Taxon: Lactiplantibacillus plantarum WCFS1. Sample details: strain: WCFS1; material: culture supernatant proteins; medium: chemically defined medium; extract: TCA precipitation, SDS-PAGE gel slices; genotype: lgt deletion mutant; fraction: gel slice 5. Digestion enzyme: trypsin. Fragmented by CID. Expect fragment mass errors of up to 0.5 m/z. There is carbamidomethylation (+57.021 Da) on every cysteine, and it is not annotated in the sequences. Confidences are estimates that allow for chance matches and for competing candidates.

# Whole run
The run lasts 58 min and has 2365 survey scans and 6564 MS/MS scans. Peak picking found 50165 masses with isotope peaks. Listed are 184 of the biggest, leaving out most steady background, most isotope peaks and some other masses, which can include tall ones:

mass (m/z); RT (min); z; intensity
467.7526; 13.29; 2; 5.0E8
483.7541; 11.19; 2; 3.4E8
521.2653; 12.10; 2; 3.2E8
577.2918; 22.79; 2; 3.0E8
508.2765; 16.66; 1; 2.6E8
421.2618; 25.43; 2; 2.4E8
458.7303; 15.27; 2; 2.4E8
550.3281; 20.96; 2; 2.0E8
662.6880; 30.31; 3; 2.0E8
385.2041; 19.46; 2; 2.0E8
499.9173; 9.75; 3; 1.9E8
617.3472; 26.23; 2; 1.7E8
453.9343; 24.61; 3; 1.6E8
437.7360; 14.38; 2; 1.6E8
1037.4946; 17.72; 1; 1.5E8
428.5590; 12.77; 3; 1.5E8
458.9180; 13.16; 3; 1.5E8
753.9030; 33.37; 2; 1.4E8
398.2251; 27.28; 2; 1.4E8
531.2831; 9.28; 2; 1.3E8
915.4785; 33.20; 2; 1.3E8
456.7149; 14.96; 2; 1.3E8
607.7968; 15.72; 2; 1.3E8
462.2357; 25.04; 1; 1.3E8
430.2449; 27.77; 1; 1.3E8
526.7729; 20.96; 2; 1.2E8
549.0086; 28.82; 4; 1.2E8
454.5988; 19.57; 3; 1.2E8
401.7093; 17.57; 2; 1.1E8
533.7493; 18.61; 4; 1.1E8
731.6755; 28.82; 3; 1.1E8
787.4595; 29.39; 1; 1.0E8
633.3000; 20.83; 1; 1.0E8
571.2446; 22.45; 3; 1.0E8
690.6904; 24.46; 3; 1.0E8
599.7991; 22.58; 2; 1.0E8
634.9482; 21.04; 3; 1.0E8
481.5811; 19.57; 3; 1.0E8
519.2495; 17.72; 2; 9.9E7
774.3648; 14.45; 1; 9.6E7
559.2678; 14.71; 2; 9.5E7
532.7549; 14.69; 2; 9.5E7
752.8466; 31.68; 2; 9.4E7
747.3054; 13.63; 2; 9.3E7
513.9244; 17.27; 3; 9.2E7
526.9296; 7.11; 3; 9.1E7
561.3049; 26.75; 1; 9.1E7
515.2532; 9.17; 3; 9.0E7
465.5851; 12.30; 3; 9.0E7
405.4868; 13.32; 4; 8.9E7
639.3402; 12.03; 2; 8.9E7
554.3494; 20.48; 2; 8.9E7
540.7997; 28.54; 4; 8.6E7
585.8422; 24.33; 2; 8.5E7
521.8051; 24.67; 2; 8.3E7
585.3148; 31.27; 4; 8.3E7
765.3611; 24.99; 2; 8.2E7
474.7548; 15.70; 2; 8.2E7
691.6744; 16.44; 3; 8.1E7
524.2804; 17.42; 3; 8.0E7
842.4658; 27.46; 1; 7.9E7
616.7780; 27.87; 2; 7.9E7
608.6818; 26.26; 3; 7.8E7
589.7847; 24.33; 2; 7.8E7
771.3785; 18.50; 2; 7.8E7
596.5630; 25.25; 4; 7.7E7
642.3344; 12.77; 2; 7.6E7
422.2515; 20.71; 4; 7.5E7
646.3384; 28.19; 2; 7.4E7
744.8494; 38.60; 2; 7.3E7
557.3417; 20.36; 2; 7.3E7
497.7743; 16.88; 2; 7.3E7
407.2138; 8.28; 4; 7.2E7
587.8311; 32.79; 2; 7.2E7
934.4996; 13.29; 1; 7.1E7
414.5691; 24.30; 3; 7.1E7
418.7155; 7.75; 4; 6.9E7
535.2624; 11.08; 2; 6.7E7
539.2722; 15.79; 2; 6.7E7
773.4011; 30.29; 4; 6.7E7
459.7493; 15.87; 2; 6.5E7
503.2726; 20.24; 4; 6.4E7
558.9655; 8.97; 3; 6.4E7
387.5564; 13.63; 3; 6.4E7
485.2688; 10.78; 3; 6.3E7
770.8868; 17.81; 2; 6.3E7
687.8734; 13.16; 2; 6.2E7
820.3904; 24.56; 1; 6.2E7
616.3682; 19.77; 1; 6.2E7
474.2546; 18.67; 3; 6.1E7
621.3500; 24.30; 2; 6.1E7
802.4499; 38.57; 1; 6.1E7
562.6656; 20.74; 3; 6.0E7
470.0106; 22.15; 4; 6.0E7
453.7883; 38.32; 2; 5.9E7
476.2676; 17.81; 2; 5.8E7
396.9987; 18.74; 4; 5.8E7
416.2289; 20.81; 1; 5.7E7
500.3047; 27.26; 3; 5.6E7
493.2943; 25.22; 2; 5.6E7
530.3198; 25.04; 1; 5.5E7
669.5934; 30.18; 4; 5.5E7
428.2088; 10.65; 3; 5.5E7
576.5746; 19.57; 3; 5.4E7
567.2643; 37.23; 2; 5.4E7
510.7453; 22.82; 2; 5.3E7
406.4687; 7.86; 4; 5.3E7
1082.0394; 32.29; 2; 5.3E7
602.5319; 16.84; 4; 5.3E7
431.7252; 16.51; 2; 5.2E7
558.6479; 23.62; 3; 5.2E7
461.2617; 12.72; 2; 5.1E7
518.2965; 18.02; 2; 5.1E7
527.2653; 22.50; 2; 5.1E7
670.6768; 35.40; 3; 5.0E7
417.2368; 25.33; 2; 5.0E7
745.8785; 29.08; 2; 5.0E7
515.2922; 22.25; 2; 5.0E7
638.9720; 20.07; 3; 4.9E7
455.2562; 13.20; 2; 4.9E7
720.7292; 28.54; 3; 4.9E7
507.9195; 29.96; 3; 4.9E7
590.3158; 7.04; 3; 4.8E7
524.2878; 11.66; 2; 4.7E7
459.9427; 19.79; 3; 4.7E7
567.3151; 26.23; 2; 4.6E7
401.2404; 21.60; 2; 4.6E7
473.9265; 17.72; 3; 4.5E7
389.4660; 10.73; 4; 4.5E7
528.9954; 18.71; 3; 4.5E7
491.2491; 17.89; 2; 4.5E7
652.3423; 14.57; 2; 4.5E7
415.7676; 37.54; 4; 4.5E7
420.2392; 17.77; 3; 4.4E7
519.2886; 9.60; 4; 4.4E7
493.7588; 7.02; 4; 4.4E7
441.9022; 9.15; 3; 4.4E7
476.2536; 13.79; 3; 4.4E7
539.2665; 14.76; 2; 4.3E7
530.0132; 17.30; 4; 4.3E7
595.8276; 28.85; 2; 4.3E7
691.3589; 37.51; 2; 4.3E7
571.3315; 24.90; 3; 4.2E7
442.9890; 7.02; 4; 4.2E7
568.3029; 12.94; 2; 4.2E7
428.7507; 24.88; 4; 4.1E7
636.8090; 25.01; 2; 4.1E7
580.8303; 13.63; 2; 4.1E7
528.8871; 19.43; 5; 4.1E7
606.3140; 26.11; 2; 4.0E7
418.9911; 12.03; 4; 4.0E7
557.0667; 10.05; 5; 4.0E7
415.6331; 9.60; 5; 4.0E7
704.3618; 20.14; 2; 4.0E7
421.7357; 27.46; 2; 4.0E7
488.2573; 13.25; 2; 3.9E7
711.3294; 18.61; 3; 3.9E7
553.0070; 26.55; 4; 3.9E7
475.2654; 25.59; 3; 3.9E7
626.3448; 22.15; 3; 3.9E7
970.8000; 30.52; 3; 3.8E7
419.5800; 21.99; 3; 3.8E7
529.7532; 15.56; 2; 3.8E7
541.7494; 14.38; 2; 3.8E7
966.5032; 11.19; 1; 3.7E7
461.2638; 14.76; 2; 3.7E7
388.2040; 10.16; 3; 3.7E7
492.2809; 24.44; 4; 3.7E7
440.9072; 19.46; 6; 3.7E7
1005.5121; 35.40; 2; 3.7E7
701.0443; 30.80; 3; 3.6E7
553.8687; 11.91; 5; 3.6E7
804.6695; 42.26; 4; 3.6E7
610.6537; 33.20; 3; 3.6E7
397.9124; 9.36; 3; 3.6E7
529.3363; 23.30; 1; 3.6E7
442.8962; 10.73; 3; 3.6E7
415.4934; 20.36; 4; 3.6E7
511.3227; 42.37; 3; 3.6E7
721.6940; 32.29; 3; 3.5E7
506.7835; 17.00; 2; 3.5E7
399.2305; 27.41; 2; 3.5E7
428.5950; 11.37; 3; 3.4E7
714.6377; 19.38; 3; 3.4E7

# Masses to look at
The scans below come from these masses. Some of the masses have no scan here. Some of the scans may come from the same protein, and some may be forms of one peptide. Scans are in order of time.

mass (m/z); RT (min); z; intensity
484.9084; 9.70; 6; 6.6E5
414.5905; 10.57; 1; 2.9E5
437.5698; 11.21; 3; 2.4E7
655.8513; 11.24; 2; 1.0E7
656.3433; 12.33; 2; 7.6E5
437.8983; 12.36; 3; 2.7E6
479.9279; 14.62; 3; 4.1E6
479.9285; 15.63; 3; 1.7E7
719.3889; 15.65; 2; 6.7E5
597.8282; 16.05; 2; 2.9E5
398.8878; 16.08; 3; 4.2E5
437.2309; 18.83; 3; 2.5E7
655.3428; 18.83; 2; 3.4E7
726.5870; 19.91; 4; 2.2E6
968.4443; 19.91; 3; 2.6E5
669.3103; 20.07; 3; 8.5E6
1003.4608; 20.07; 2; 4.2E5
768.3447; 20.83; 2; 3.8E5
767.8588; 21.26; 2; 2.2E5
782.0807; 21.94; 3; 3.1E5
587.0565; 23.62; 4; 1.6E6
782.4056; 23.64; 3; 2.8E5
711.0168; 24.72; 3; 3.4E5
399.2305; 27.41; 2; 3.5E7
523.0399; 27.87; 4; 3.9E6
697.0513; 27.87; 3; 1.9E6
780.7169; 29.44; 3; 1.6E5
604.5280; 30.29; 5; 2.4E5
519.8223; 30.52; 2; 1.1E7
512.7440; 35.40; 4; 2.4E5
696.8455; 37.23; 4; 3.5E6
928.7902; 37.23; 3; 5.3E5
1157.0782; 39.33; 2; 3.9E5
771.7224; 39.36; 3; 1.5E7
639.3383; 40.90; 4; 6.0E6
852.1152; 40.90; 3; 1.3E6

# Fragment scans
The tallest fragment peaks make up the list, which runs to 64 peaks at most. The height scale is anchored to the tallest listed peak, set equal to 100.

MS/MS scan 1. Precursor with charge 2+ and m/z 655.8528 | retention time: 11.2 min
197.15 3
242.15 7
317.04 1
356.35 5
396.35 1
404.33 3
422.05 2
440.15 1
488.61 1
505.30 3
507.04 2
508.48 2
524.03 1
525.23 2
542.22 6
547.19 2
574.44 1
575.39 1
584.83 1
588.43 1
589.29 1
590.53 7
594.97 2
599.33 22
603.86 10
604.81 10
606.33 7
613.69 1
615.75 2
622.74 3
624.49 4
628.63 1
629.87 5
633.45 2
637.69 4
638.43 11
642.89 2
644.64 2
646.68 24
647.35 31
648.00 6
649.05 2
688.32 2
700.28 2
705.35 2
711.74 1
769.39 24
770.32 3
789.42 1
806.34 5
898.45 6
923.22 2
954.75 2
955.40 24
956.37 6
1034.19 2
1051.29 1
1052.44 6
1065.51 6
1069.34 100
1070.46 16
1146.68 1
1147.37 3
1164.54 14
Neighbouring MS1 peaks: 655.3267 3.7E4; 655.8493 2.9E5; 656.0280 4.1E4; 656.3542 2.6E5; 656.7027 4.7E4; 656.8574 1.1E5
Peak identities: 404.33 y4, 505.30 y5 +T, 606.33 y6 +T, 769.39 y7 +Y, 898.45 y8 +E, 955.40 y9 +G, 1069.34 y10 +N, 599.33 y11^2 +K, 242.15 b2 +LK, 356.35 b3 +N, 542.22 b5 +GE, 705.35 b6 +Y, 806.34 b7 +T, 1065.51 b10 +TSA, 1164.54 b11 +V, 1052.44 y10-NH3, 646.68 parent-H2O^2, 770.32 y7 M+1, 956.37 y9 M+1, 1070.46 y10 M+1
Match: LKNGEYTTSAVK
Posterior probability: 99%

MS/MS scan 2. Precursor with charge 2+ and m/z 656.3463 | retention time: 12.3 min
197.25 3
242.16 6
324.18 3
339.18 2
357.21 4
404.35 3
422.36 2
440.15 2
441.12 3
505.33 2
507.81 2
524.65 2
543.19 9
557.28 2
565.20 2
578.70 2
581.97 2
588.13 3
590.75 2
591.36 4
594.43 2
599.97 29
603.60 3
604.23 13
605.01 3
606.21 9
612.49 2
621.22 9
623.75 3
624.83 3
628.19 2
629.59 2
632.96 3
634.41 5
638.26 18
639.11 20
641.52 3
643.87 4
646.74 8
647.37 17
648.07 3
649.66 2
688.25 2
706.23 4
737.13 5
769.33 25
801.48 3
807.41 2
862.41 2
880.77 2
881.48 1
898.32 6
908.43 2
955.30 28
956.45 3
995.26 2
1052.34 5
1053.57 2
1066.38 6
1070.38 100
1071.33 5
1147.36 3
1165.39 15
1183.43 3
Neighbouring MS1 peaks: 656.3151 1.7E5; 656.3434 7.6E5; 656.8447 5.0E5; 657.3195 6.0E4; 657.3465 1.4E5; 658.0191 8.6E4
Relative to scan 1, this peptide measures about 0.99 Da heavier. Shared peaks include that scan's b2, y5, y6, y7, y8 and y9.
Peak identities: 505.33 y5, 606.21 y6 +T, 769.33 y7 +Y, 898.32 y8 +E, 955.30 y9 +G, 1070.38 y10 +N[Deamidated], 599.97 y11^2 +K, 242.16 b2 +LK, 357.21 b3 +N[Deamidated], 543.19 b5 +GE, 706.23 b6 +Y, 908.43 b8 +TT, 1066.38 b10 +SA, 1165.39 b11 +V, 588.13 y6-H2O, 1052.34 y10-H2O, 688.25 b6-H2O, 1147.36 b11-H2O, 647.37 parent-H2O^2, 956.45 y9 M+1, 1071.33 y10 M+1
Match: LKN[Deamidated]GEYTTSAVK
Posterior probability: 99%

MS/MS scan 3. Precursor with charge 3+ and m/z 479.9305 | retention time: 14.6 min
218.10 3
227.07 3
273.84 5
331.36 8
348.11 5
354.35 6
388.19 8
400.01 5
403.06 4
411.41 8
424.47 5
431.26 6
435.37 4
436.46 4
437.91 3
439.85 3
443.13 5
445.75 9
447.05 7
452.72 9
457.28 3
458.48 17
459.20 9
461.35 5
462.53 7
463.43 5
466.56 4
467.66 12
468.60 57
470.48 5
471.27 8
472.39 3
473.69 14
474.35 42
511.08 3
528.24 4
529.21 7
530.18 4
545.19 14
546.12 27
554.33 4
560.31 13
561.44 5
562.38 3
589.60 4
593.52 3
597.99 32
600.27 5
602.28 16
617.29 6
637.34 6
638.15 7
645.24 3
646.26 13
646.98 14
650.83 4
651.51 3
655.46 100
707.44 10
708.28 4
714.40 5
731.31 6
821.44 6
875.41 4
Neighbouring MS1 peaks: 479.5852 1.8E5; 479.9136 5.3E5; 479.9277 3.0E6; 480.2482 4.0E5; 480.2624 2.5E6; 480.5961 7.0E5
Peak identities: 218.10 y2 +AK, 459.20 y4 +KL, 560.31 y5 +T, 707.44 y6 +F, 354.35 y6^2, 821.44 y7 +N, 411.41 y7^2, 597.99 y11^2, 655.46 y12^2 +D, 546.12 b5, 617.29 b6 +A, 731.31 b7 +N, 528.24 b5-H2O, 545.19 b10-H2O^2 or y10-H2O^2, 602.28 b11-NH3^2 or b11-H2O^2, 646.26 b12^2 or y12-H2O^2, 561.44 y5 M+1, 708.28 y6 M+1
Match: KDSSQANFTKLAK
Posterior probability: 99%

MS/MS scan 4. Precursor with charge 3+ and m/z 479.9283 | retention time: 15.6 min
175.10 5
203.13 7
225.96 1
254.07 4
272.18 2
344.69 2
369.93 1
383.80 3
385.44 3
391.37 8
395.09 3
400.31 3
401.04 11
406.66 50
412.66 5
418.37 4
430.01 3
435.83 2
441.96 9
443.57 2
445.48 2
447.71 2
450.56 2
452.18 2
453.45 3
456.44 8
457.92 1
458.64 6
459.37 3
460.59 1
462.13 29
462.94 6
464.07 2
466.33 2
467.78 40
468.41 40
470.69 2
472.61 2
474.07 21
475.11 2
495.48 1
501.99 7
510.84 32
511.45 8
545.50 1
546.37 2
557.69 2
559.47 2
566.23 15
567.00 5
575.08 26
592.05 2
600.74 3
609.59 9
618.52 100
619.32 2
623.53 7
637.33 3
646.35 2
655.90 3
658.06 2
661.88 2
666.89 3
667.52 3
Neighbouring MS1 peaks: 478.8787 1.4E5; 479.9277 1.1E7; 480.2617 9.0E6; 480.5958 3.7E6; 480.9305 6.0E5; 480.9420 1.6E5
Peak identities: 459.37 y4, 510.84 y9^2, 575.08 y10^2 +Q, 618.52 y11^2 +S, 661.88 y12^2 +S, 441.96 y12^3, 203.13 b2 +DS, 609.59 y11-H2O^2, 401.04 b4-NH3, 175.10 a2, 566.23 y10-H2O^2 or y10-NH3^2, 474.07 parent-H2O^3
Match: DSSQANFTKLAKK
Posterior probability: 99%

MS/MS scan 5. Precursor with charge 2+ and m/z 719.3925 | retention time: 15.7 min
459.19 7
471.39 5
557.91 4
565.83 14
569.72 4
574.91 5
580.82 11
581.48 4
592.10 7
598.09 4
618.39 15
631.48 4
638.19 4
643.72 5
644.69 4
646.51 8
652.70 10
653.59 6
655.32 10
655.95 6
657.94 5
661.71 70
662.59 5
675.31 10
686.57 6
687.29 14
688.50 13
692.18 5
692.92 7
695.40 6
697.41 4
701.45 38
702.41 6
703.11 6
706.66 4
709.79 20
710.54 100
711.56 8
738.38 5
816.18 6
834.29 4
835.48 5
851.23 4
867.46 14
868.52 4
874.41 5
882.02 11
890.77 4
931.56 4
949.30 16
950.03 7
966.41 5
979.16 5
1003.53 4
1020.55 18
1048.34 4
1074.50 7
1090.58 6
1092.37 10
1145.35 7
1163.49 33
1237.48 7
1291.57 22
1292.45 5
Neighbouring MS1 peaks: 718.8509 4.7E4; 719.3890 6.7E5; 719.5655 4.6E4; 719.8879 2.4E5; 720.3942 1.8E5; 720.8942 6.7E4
The same neutral mass as scan 4, in a different charge state and at about the same time. The peaks in common include scan 4's y4, y11^2 and y12^2.
Peak identities: 459.19 y4, 835.48 y7 +FTK, 949.30 y8 +N, 1020.55 y9 +A, 618.39 y11^2 +SQ, 661.71 y12^2 +S, 851.23 b8, 1092.37 b10 +KL, 1163.49 b11 +A, 1291.57 b12 +K, 646.51 b12^2, 931.56 y8-H2O, 1003.53 y9-NH3, 565.83 y10-H2O^2, 834.29 b8-NH3, 1074.50 b10-H2O, 710.54 parent-H2O^2, 1292.45 b12 M+1
Match: DSSQANFTKLAKK
Posterior probability: 99%

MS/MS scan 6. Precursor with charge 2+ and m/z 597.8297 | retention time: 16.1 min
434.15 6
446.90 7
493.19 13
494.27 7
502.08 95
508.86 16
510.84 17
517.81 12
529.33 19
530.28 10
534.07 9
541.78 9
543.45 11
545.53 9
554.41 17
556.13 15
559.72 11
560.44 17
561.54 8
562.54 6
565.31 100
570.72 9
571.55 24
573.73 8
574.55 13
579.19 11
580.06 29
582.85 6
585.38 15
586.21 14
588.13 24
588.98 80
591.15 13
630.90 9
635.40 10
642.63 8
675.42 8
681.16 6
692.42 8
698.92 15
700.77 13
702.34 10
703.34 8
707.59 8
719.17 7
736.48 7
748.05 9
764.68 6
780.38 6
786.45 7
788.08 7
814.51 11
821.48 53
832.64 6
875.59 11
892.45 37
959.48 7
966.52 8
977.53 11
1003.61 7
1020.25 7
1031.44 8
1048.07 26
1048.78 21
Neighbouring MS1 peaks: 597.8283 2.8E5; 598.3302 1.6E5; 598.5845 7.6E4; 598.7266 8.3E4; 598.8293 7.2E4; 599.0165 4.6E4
Relative to scan 3, this peptide measures about 243.12 Da lighter. Recurring here: that scan's y5, y6 and y7.
Peak identities: 560.44 y5, 707.59 y6 +F, 821.48 y7 +N, 892.45 y8 +A, 446.90 y8^2, 510.84 y9^2 +Q, 554.41 y10^2 +S, 635.40 b6, 736.48 b7 +T, 977.53 b9 +KL, 1003.61 y9-NH3, 502.08 y9-H2O^2, 719.17 b7-NH3, 959.48 b9-H2O, 1031.44 b10-NH3, 588.98 parent-H2O^2, 561.54 y5 M+1
Match: SSQANFTKLAK
Posterior probability: 99%

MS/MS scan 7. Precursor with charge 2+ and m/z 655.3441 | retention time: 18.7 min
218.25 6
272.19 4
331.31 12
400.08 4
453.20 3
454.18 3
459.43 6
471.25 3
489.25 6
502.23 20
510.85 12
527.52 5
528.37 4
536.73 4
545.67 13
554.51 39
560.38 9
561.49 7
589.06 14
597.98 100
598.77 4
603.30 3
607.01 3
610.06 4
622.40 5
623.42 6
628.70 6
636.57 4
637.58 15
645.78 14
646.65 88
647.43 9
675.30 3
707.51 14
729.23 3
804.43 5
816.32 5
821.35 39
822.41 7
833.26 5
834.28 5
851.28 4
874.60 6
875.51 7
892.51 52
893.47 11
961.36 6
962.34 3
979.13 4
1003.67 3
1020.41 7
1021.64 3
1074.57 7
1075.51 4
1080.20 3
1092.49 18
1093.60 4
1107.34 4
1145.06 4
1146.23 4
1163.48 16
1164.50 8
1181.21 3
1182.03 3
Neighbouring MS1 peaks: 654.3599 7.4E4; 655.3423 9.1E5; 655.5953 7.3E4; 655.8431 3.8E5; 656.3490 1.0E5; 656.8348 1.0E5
Compared with scan 6, the neutral mass is about 115.03 Da heavier. The peaks in common include that scan's y5, y6, y7, y8, y9^2 and y10^2. Moved by the same mass: that scan's b7 to 851.28 (b8 here), b9 to 1092.49 (b10 here).
Peak identities: 218.25 y2 +AK, 331.31 y3 +L, 459.43 y4 +K, 560.38 y5 +T, 707.51 y6 +F, 821.35 y7 +N, 892.51 y8 +A, 510.85 y9^2 +Q, 554.51 y10^2 +S, 597.98 y11^2 +S, 489.25 b5, 603.30 b6 +N, 851.28 b8 +FT, 1092.49 b10 +KL, 1163.48 b11 +A, 804.43 y7-NH3, 874.60 y8-H2O, 875.51 y8-NH3, 589.06 y11-H2O^2, 272.19 b3-H2O, 400.08 b4-H2O, 471.25 b5-H2O, 833.26 b8-H2O, 834.28 b8-NH3, 961.36 b9-H2O, 1074.57 b10-H2O, 646.65 parent-H2O^2, 822.41 y7 M+1, 893.47 y8 M+1, 1093.60 b10 M+1, 1164.50 b11 M+1
Match: DSSQANFTKLAK
Posterior probability: 99%

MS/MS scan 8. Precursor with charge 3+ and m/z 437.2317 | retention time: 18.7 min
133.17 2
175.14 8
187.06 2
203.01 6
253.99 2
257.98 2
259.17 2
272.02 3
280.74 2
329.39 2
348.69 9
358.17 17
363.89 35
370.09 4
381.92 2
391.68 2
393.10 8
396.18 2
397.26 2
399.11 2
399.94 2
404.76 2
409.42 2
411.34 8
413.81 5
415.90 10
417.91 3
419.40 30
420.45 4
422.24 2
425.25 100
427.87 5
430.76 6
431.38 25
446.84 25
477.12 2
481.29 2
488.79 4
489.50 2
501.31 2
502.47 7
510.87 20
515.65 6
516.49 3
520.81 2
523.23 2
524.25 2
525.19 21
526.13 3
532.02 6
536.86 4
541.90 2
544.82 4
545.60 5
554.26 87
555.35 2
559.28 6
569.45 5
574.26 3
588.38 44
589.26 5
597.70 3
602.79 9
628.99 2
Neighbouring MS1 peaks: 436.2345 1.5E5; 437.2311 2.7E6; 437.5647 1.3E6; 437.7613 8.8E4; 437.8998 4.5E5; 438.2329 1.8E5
Against scan 6, this peptide measures about 115.03 Da heavier. Recurring here: that scan's y8^2, y9^2 and y10^2.
Peak identities: 411.34 y7^2, 446.84 y8^2 +A, 510.87 y9^2 +Q, 554.26 y10^2 +S, 203.01 b2 +DS, 393.10 y11-H2O^3, 175.14 a2, 431.38 parent-H2O^3
Match: DSSQANFTKLAK
Posterior probability: 99%

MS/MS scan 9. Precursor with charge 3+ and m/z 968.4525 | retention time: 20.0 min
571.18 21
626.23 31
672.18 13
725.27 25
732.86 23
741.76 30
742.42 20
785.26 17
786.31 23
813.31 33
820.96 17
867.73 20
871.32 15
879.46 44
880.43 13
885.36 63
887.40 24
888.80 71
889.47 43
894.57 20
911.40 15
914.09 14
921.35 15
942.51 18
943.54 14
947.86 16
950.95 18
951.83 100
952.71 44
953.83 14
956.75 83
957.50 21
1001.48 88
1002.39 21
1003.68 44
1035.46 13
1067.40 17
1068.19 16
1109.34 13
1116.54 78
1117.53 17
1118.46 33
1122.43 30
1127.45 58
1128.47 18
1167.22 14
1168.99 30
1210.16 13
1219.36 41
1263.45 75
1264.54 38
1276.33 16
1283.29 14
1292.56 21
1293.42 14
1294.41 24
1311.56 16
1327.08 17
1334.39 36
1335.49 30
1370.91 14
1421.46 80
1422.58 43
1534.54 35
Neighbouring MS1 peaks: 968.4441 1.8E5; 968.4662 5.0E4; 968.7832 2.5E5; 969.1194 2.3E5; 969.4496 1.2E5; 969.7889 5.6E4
Peak identities: 571.18 y5, 672.18 y6 +T, 786.31 y7 +N, 887.40 y8 +T, 1001.48 y9 +N, 1263.45 y11 +FD, 1334.39 y12 +A, 1421.46 y13 +S, 1534.54 y14 +L, 888.80 y17^2 +GGK, 1003.68 y19^2 +ND, 1067.40 y20^2 +K, 1118.46 y21^2 +T, 1168.99 y22^2 +T, 1219.36 y23^2 +T, 813.31 y23^3, 1127.45 b10, 741.76 b14^2, 785.26 b15^2 +S, 820.96 b16^2 +A, 894.57 b17^2 +F, 951.83 b18^2 +D, 1167.22 b22^2, 1292.56 b24^2 +SY, 732.86 b14-H2O^2, 885.36 y25^3 or b17-H2O^2, 1116.54 b21^2 or y10, 1002.39 y9 M+1, 1128.47 b10 M+1, 1264.54 y11 M+1, 1422.58 y13 M+1
Match: YSTDTTTKNDGGKLSAFDNTNTSYSSK
Posterior probability: 99%

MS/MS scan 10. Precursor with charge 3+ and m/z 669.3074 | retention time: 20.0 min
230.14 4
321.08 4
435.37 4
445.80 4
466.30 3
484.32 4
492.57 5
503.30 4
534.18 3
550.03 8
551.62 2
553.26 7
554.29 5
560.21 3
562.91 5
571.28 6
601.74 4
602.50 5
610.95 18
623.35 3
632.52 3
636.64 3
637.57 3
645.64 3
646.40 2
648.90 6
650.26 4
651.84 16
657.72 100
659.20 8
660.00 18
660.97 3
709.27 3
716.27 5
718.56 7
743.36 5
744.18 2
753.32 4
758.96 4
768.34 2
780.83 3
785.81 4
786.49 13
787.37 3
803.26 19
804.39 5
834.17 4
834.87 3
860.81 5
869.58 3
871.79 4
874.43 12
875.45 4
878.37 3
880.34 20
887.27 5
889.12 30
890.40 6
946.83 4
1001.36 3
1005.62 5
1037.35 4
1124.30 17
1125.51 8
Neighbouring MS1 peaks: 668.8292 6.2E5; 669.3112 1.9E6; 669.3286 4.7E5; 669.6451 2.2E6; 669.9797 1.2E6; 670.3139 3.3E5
Against scan 9, this peptide measures about 897.44 Da lighter. Shared peaks include scan 9's y5, y7, y9 and y17^2. Shifted by that mass, divided by the ion's charge: scan 9's b10 to 230.14 (b2 here), b17^2 to 445.80 (b9^2 here), b18^2 to 503.30 (b10^2 here).
Peak identities: 321.08 y3 +SSK, 484.32 y4 +Y, 571.28 y5 +S, 786.49 y7 +NT, 1001.36 y9 +NT, 889.12 y17^2, 230.14 b2 +ND, 743.36 b8, 890.40 b9 +F, 445.80 b9^2, 503.30 b10^2 +D, 560.21 b11^2 +N, 610.95 b12^2 +T, 553.26 y5-H2O, 880.34 y17-NH3^2 or y17-H2O^2, 744.18 b8 M+1, 787.37 y7 M+1
Match: NDGGKLSAFDNTNTSYSSK
Posterior probability: 99%

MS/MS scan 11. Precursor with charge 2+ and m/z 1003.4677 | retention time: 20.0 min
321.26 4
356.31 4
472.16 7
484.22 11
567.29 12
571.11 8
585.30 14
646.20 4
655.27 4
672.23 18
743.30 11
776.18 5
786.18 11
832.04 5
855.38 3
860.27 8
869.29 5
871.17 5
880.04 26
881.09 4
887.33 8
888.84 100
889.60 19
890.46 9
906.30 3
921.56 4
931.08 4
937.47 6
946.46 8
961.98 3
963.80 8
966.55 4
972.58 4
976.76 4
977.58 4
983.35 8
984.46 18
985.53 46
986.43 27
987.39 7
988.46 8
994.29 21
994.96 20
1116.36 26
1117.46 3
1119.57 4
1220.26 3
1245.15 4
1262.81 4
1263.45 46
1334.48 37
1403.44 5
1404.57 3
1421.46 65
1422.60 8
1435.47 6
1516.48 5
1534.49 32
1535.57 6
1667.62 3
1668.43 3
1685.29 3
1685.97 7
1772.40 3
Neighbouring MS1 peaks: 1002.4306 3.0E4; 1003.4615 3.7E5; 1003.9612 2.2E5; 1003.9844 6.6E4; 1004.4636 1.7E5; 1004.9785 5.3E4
Same neutral mass as scan 10, in a different charge state and at about the same time. The peaks in common include that scan's b8, y3, y4, y5, y7 and y17^2.
Peak identities: 321.26 y3 +SSK, 484.22 y4 +Y, 571.11 y5 +S, 786.18 y7 +NT, 887.33 y8 +T, 1116.36 y10 +DN, 1263.45 y11 +F, 1334.48 y12 +A, 1421.46 y13 +S, 1534.49 y14 +L, 832.04 y15^2 +K, 860.27 y16^2 +G, 888.84 y17^2 +G, 946.46 y18^2 +D, 472.16 b5, 585.30 b6 +L, 743.30 b8 +SA, 1435.47 b14, 869.29 y8-H2O, 983.35 y9-H2O, 1403.44 y13-H2O, 880.04 y17-H2O^2, 567.29 b6-H2O, 988.46 b10-NH3, 1667.62 b16-H2O, 672.23 y6 or b7, 994.29 parent-H2O^2, 1117.46 y10 M+1, 1422.60 y13 M+1, 1535.57 y14 M+1, 1668.43 b16-H2O M+1
Match: NDGGKLSAFDNTNTSYSSK
Posterior probability: 99%

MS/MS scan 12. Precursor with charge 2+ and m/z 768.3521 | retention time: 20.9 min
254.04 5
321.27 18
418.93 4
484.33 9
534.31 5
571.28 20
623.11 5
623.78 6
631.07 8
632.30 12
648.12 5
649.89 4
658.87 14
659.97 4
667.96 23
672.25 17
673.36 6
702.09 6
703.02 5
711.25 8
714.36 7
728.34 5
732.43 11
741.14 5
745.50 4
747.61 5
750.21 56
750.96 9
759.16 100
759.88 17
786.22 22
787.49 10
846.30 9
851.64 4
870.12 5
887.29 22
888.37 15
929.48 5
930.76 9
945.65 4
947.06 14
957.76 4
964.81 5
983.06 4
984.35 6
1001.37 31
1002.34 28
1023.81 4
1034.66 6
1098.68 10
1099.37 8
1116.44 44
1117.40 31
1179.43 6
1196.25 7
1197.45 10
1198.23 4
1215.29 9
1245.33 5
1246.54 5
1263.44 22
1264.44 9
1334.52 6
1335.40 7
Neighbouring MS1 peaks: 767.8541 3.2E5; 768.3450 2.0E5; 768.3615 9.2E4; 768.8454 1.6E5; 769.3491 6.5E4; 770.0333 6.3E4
Peak identities: 321.27 y3 +SSK, 484.33 y4 +Y, 571.28 y5 +S, 672.25 y6 +T, 786.22 y7 +N, 887.29 y8 +T, 1001.37 y9 +N, 1116.44 y10 +D, 1263.44 y11 +F, 632.30 y11^2, 1334.52 y12 +A, 667.96 y12^2, 711.25 y13^2 +S, 534.31 b5, 648.12 b6 +N, 984.35 y9-NH3, 1099.37 y10-NH3, 1246.54 y11-NH3, 658.87 y12-H2O^2, 254.04 b3-H2O, 631.07 b6-NH3, 846.30 b8-NH3, 1197.45 b11-NH3, 759.16 parent-H2O^2, 673.36 y6 M+1, 888.37 y8 M+1, 1117.40 y10 M+1, 1264.44 y11 M+1
Match: LSAFDNTNTSYSSK via the M+1 peak
Posterior probability: 85%
Not ruled out: other, 15%

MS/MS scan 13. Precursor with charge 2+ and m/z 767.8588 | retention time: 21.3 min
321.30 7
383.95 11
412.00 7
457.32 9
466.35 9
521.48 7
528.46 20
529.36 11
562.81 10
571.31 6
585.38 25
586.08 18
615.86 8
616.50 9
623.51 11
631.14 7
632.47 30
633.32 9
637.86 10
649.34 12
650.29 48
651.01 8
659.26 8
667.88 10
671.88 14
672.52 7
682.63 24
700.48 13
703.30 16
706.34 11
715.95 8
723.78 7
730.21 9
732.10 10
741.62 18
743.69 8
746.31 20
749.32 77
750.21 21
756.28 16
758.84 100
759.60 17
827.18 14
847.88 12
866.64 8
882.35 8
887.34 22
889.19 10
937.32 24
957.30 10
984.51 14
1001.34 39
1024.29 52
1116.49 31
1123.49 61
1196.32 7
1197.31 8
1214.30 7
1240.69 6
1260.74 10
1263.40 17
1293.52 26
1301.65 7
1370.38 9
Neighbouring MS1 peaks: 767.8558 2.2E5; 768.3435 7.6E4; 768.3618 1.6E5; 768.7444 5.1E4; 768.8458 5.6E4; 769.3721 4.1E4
Relative to scan 10, this peptide measures about 471.20 Da lighter. The peaks in common include scan 10's y3, y5 and y9.
Peak identities: 321.30 y3 +SSK, 571.31 y5 +SY, 887.34 y8 +TNT, 1001.34 y9 +N, 1116.49 y10 +D, 1263.40 y11 +F, 632.47 y11^2, 667.88 y12^2 +A, 749.32 b7, 1214.30 b11, 1301.65 b12 +S, 631.14 b6-NH3, 732.10 b7-NH3, 1196.32 b11-H2O, 1197.31 b11-NH3, 1370.38 b13-H2O, 758.84 parent-H2O^2, 750.21 b7 M+1
Match: LSAFDNTNTSYSSK
Posterior probability: 99%

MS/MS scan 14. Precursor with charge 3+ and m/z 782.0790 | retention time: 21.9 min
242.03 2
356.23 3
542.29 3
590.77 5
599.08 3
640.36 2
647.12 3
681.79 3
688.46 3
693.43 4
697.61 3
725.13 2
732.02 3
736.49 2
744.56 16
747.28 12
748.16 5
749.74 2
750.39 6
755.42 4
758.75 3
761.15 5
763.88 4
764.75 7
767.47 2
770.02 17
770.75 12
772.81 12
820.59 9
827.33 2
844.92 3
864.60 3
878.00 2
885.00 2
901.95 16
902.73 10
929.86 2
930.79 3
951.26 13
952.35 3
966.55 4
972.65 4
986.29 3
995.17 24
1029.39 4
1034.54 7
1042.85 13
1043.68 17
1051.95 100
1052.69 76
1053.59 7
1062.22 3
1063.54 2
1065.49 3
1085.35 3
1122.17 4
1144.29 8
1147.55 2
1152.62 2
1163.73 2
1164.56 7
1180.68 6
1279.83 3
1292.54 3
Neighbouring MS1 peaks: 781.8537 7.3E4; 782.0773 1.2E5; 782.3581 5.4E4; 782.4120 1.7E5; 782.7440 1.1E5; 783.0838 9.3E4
Relative to scan 1, the neutral mass is about 1033.52 Da heavier. The peaks in common include scan 1's b2, b3, b5, b10 and b11.
Peak identities: 693.43 y5, 750.39 y6 +G, 864.60 y7 +N, 951.26 y8 +S, 1180.68 y10 +KT, 590.77 y10^2, 1279.83 y11 +V, 640.36 y11^2, 770.02 y14^2 +TSA, 820.59 y15^2 +T, 901.95 y16^2 +Y, 995.17 y18^2 +GE, 1051.95 y19^2 +N, 744.56 y20^3 +K, 242.03 b2 +LK, 356.23 b3 +N, 542.29 b5 +GE, 1065.49 b10, 1164.56 b11 +V, 1292.54 b12 +K, 972.65 b18^2, 1034.54 y9-H2O, 1042.85 y19-H2O^2, 952.35 y8 M+1
Match: LKNGEYTTSAVKTSNGYEIIR
Posterior probability: 99%

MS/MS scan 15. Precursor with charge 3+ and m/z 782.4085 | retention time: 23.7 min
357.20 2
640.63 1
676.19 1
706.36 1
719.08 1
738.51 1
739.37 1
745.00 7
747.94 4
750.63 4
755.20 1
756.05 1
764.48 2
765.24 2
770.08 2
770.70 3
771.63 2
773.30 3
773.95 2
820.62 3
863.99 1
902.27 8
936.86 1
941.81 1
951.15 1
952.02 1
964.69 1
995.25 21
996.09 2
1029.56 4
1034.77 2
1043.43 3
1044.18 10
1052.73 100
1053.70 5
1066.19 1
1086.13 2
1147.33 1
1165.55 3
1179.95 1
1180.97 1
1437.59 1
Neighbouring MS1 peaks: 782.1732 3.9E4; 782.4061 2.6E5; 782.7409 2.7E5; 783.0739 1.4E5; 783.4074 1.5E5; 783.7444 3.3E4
Compared with scan 14, this peptide measures about 0.99 Da heavier. Shared peaks include that scan's y6, y14^2, y15^2, y16^2, y18^2 and y20^3.
Peak identities: 750.63 y6, 770.08 y14^2, 820.62 y15^2 +T, 902.27 y16^2 +Y, 995.25 y18^2 +GE, 745.00 y20^3 +KN[Deamidated], 1165.55 b11, 1029.56 b19^2, 1043.43 y19-H2O^2, 1052.73 y19^2 or y9
Match: LKN[Deamidated]GEYTTSAVKTSNGYEIIR
Posterior probability: 85%
Not ruled out: LKNGEYTTSAVKTSN[Deamidated]GYEIIR, 5%
Same sequence; the site is what is uncertain.

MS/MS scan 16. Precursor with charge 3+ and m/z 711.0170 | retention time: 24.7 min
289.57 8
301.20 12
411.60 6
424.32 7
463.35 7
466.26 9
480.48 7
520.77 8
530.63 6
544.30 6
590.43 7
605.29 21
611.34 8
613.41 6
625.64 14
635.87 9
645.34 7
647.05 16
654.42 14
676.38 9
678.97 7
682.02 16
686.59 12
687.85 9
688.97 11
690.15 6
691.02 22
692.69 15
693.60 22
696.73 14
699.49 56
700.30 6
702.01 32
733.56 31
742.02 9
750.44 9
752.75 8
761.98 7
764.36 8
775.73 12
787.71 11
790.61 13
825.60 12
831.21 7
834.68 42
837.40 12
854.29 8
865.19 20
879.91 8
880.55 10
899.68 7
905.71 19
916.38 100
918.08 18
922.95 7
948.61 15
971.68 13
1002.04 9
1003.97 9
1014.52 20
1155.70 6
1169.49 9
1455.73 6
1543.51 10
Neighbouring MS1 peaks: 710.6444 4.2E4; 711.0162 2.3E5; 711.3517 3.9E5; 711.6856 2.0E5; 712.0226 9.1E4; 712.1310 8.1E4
Peak identities: 693.60 y5, 750.44 y6 +G, 654.42 y11^2, 733.56 y13^2 +SA, 834.68 y15^2 +TT, 916.38 y16^2 +Y, 301.20 b3 +NGE, 676.38 y5-NH3, 645.34 y11-H2O^2, 825.60 y15-H2O^2, 971.68 y17-H2O^2, 605.29 y10^2 or y16-H2O^3
Match: NGEYTTSAVKTS[Formyl]NGYEIIR
Posterior probability: 60%
Not ruled out: NGEYTTSAVKT[Formyl]SNGYEIIR, 20%; other, 20%
Same sequence; the site is what is uncertain.

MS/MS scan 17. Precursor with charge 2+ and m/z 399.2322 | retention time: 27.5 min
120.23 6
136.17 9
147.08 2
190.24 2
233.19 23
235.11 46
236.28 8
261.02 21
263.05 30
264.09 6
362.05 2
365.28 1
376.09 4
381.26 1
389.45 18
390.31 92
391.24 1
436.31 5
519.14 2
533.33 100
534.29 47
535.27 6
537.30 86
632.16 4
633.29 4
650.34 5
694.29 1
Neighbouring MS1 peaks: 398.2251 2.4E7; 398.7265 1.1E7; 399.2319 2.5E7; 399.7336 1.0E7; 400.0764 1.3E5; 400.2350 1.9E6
Peak identities: 147.08 y1 +K, 365.28 y3 +AF, 436.31 y4 +A, 537.30 y5 +T, 650.34 y6 +L, 261.02 b2 +FL, 362.05 b3 +T, 519.14 y5-H2O, 632.16 y6-H2O, 233.19 a2, 390.31 parent-H2O^2
Match: FLTAAFK
Posterior probability: 99%

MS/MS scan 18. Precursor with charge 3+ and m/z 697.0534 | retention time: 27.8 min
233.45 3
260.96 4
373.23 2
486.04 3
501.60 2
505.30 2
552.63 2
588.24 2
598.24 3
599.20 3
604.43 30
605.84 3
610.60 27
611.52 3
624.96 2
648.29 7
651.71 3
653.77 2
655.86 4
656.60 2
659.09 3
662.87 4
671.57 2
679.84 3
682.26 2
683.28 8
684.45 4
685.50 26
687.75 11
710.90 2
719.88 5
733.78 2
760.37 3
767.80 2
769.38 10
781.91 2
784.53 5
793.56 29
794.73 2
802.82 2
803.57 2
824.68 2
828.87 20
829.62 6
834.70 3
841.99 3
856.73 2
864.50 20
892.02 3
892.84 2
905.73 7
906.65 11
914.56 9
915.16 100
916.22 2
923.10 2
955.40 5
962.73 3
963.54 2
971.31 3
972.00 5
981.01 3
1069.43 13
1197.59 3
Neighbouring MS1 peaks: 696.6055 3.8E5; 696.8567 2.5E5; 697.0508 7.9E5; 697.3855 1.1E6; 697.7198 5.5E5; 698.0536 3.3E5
Against scan 1, this peptide measures about 778.45 Da heavier. Recurring here: scan 1's y5, y7, y9 and y10.
Peak identities: 505.30 y5, 769.38 y7 +YT, 955.40 y9 +GE, 1069.43 y10 +N, 1197.59 y11 +K, 655.86 y12^2 +L, 719.88 y13^2 +K, 793.56 y14^2 +F, 828.87 y15^2 +A, 915.16 y17^2 +TA, 610.60 y17^3, 260.96 b2 +FL, 588.24 y6-H2O, 604.43 y17-H2O^3, 864.50 y16^2 or a8
Match: FLTAAFKLKNGEYTTSAVK
Posterior probability: 99%

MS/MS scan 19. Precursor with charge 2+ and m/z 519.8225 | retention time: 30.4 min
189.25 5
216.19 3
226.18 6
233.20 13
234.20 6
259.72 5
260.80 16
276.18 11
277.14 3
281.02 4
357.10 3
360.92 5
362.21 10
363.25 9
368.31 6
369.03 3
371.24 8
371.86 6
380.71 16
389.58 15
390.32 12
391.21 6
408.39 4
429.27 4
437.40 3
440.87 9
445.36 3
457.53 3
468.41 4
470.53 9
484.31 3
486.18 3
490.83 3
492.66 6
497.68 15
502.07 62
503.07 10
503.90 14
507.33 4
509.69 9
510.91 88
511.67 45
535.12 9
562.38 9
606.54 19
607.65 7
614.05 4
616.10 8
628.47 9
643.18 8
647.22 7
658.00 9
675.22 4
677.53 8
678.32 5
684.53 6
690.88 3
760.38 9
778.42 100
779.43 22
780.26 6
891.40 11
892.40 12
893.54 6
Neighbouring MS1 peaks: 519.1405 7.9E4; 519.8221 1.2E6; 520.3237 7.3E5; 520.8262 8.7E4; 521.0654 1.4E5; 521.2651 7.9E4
Against scan 17, the neutral mass is about 241.18 Da heavier. Shared peaks include that scan's b2 and b3. Moved by the same mass: scan 17's y4 to 677.53 (y6 here), y5 to 778.42 (y7 here), y6 to 891.40 (y8 here).
Peak identities: 535.12 y4, 677.53 y6 +AA, 778.42 y7 +T, 389.58 y7^2, 891.40 y8 +L, 260.80 b2 +FL, 362.21 b3 +T, 892.40 b8, 371.24 y3-NH3, 760.38 y7-H2O, 486.18 b5-H2O, 233.20 a2, 510.91 parent-H2O^2, 893.54 b8 M+1
Match: FLTAAFKLK
Posterior probability: 99%

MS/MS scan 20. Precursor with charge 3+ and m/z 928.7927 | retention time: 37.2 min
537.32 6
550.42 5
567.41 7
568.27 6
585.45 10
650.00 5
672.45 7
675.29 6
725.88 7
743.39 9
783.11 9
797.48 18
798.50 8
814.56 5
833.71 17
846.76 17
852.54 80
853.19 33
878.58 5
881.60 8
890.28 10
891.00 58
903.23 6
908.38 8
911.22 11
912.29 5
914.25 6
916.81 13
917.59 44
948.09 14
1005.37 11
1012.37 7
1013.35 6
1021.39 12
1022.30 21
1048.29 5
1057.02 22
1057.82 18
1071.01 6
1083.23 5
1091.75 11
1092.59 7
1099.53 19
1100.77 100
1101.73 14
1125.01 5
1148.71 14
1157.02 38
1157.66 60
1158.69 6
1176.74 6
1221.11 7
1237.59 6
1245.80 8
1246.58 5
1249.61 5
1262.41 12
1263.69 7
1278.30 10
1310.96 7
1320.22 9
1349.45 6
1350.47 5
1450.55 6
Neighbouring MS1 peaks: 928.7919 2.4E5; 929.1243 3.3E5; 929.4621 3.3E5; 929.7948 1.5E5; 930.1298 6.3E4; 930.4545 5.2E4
Relative to scan 11, the neutral mass is about 778.44 Da heavier. Shared peaks include scan 11's b6 and b8. Shifted by that mass, divided by the ion's charge: that scan's y3 to 1099.53 (y10 here), y4 to 1262.41 (y11 here), y15^2 to 1221.11 (y22^2 here), y16^2 to 1249.61 (y23^2 here), y17^2 to 1278.30 (y24^2 here).
Peak identities: 537.32 y5, 797.48 y7 +FL, 1099.53 y10 +SSK, 1262.41 y11 +Y, 1450.55 y13 +TS, 725.88 y13^2, 783.11 y14^2 +N, 948.09 y17^2 +DNT, 1021.39 y18^2 +F, 1057.02 y19^2 +A, 1100.77 y20^2 +S, 1157.02 y21^2 +L, 1221.11 y22^2 +K, 1249.61 y23^2 +G, 1278.30 y24^2 +G, 852.54 y24^3, 585.45 b6, 672.45 b7 +S, 743.39 b8 +A, 1005.37 b10 +FD, 908.38 y8-NH3, 833.71 y15^2 or y23^3, 890.28 b9 or y16^2, 798.50 y7 M+1
Match: NDGGKLSAFDNTNTSYSSKFLTAAFK
Posterior probability: 99%

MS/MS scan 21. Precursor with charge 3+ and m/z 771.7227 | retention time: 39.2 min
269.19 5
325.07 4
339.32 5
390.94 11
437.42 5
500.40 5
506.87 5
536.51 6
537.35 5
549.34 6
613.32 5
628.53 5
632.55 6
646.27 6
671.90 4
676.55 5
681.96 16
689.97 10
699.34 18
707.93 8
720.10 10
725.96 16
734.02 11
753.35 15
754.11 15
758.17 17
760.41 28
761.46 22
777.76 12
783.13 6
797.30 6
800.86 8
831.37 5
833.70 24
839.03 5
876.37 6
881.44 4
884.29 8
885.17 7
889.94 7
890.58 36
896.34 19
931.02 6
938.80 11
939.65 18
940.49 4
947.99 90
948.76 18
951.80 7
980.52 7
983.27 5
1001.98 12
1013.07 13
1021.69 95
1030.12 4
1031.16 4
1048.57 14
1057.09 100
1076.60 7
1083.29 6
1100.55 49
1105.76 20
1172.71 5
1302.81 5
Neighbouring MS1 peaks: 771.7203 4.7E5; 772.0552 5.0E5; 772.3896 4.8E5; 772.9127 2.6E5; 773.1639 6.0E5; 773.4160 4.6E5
Relative to scan 20, this peptide measures about 471.21 Da lighter. The peaks in common include scan 20's y7, y13^2, y14^2, y17^2, y18^2, y19^2 and y20^2.
Peak identities: 269.19 y5^2, 797.30 y7 +FL, 506.87 y9^2 +SK, 725.96 y13^2, 783.13 y14^2 +N, 833.70 y15^2 +T, 890.58 y16^2 +N, 947.99 y17^2 +D, 1021.69 y18^2 +F, 1057.09 y19^2 +A, 1100.55 y20^2 +S, 939.65 b17^2, 1001.98 b19-NH3^2 or b19-H2O^2
Match: LSAFDNTNTSYSSKFLTAAFK
Posterior probability: 99%

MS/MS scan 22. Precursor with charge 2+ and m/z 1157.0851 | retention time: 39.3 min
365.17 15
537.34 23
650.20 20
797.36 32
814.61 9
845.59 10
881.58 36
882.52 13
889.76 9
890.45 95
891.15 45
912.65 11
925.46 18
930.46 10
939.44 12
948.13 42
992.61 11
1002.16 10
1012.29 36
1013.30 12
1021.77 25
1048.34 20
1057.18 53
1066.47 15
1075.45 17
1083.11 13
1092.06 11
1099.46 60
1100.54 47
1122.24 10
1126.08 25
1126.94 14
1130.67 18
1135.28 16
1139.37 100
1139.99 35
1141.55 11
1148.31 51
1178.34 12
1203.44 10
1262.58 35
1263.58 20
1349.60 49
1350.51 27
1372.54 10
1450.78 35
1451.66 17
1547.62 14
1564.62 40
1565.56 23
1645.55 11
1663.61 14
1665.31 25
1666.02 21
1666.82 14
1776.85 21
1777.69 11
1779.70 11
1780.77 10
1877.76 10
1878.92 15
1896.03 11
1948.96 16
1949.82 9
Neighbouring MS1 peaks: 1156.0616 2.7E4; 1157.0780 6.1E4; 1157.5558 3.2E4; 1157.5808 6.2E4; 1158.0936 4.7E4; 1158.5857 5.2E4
The same neutral mass as scan 21, in a different charge state and at about the same time. Shared peaks include that scan's y7, y16^2, y17^2, y18^2 and y19^2.
Peak identities: 365.17 y3 +AFK, 537.34 y5 +TA, 650.20 y6 +L, 797.36 y7 +F, 925.46 y8 +K, 1012.29 y9 +S, 1099.46 y10 +S, 1262.58 y11 +Y, 1349.60 y12 +S, 1450.78 y13 +T, 1564.62 y14 +N, 1779.70 y16 +NT, 890.45 y16^2, 948.13 y17^2 +D, 1021.77 y18^2 +F, 1057.18 y19^2 +A, 1663.61 b15, 1776.85 b16 +L, 1877.76 b17 +T, 1948.96 b18 +A, 1547.62 y14-NH3, 881.58 y16-H2O^2, 1645.55 b15-H2O, 1148.31 parent-H2O^2, 1013.30 y9 M+1, 1100.54 y10 M+1, 1263.58 y11 M+1, 1350.51 y12 M+1, 1451.66 y13 M+1, 1565.56 y14 M+1, 1777.69 b16 M+1, 1780.77 y16 M+1, 1949.82 b18 M+1
Match: LSAFDNTNTSYSSKFLTAAFK
Posterior probability: 99%

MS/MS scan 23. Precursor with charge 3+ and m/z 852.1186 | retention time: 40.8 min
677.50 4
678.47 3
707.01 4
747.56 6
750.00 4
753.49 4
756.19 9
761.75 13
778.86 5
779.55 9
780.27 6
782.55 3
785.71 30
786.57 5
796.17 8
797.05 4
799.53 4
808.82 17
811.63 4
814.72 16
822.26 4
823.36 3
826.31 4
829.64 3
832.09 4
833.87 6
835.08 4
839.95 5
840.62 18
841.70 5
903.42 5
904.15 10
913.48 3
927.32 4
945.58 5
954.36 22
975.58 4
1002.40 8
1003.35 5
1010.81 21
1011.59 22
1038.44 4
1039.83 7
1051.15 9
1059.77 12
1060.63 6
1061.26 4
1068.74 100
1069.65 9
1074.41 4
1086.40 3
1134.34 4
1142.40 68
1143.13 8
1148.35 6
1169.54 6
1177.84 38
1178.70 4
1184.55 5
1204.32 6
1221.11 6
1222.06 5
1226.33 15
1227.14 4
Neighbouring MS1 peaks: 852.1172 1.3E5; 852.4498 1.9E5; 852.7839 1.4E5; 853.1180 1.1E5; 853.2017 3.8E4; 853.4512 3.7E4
Relative to scan 22, the neutral mass is about 241.18 Da heavier. Shifted by that mass, divided by the ion's charge: scan 22's y17^2 to 1068.74 (y19^2 here), y18^2 to 1142.40 (y20^2 here), y19^2 to 1177.84 (y21^2 here).
Peak identities: 677.50 y6, 796.17 y14^2, 954.36 y17^2 +TNT, 1068.74 y19^2 +DN, 1142.40 y20^2 +F, 1177.84 y21^2 +A, 785.71 y21^3, 814.72 y22^3 +S, 1059.77 y19-H2O^2, 1010.81 b19^2 or y18^2
Match: LSAFDNTNTSYSSKFLTAAFKLK
Posterior probability: 99%

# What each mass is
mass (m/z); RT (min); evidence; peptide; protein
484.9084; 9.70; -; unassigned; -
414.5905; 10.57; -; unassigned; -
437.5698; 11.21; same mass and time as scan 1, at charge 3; LKNGEYTTSAVK; prsA1
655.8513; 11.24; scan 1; LKNGEYTTSAVK; prsA1
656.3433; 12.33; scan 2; LKN[Deamidated]GEYTTSAVK; prsA1
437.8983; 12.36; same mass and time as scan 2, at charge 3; LKN[Deamidated]GEYTTSAVK; prsA1
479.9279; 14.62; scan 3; KDSSQANFTKLAK; prsA1
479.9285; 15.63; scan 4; DSSQANFTKLAKK; prsA1
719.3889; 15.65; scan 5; DSSQANFTKLAKK; prsA1
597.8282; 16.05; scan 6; SSQANFTKLAK; prsA1
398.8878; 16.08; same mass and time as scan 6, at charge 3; SSQANFTKLAK; prsA1
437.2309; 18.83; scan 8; DSSQANFTKLAK; prsA1
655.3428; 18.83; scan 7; DSSQANFTKLAK; prsA1
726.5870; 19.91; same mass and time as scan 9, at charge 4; YSTDTTTKNDGGKLSAFDNTNTSYSSK; prsA1
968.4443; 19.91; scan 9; YSTDTTTKNDGGKLSAFDNTNTSYSSK; prsA1
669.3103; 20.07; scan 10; NDGGKLSAFDNTNTSYSSK; prsA1
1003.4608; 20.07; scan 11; NDGGKLSAFDNTNTSYSSK; prsA1
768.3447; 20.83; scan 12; LSAFDNTNTSYSSK via the M+1 peak; prsA1
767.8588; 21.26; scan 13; LSAFDNTNTSYSSK; prsA1
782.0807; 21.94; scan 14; LKNGEYTTSAVKTSNGYEIIR; prsA1
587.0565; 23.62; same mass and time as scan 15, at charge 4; LKN[Deamidated]GEYTTSAVKTSNGYEIIR (site uncertain); prsA1
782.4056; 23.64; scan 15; LKN[Deamidated]GEYTTSAVKTSNGYEIIR (site uncertain); prsA1
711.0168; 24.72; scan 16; NGEYTTSAVKTS[Formyl]NGYEIIR (site uncertain); prsA1
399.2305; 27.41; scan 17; FLTAAFK; prsA1
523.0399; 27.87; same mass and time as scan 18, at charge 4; FLTAAFKLKNGEYTTSAVK; prsA1
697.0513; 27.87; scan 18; FLTAAFKLKNGEYTTSAVK; prsA1
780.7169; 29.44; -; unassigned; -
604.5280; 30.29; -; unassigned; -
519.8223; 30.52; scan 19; FLTAAFKLK; prsA1
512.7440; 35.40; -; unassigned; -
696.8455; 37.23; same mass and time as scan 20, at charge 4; NDGGKLSAFDNTNTSYSSKFLTAAFK; prsA1
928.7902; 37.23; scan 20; NDGGKLSAFDNTNTSYSSKFLTAAFK; prsA1
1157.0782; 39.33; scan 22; LSAFDNTNTSYSSKFLTAAFK; prsA1
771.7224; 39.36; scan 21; LSAFDNTNTSYSSKFLTAAFK; prsA1
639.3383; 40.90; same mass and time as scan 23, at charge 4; LSAFDNTNTSYSSKFLTAAFKLK; prsA1
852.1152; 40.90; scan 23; LSAFDNTNTSYSSKFLTAAFKLK; prsA1

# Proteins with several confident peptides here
- Scans 1, 2, 3, 4, 5, 6, 7, 8, 9, 10, 11, 12, 13, 14, 15, 16, 17, 18, 19, 20, 21, 22 and 23: 16 peptides of Foldase protein PrsA 1 (prsA1, Q88X05). These scans cover residues 161-229 of its 298 residues.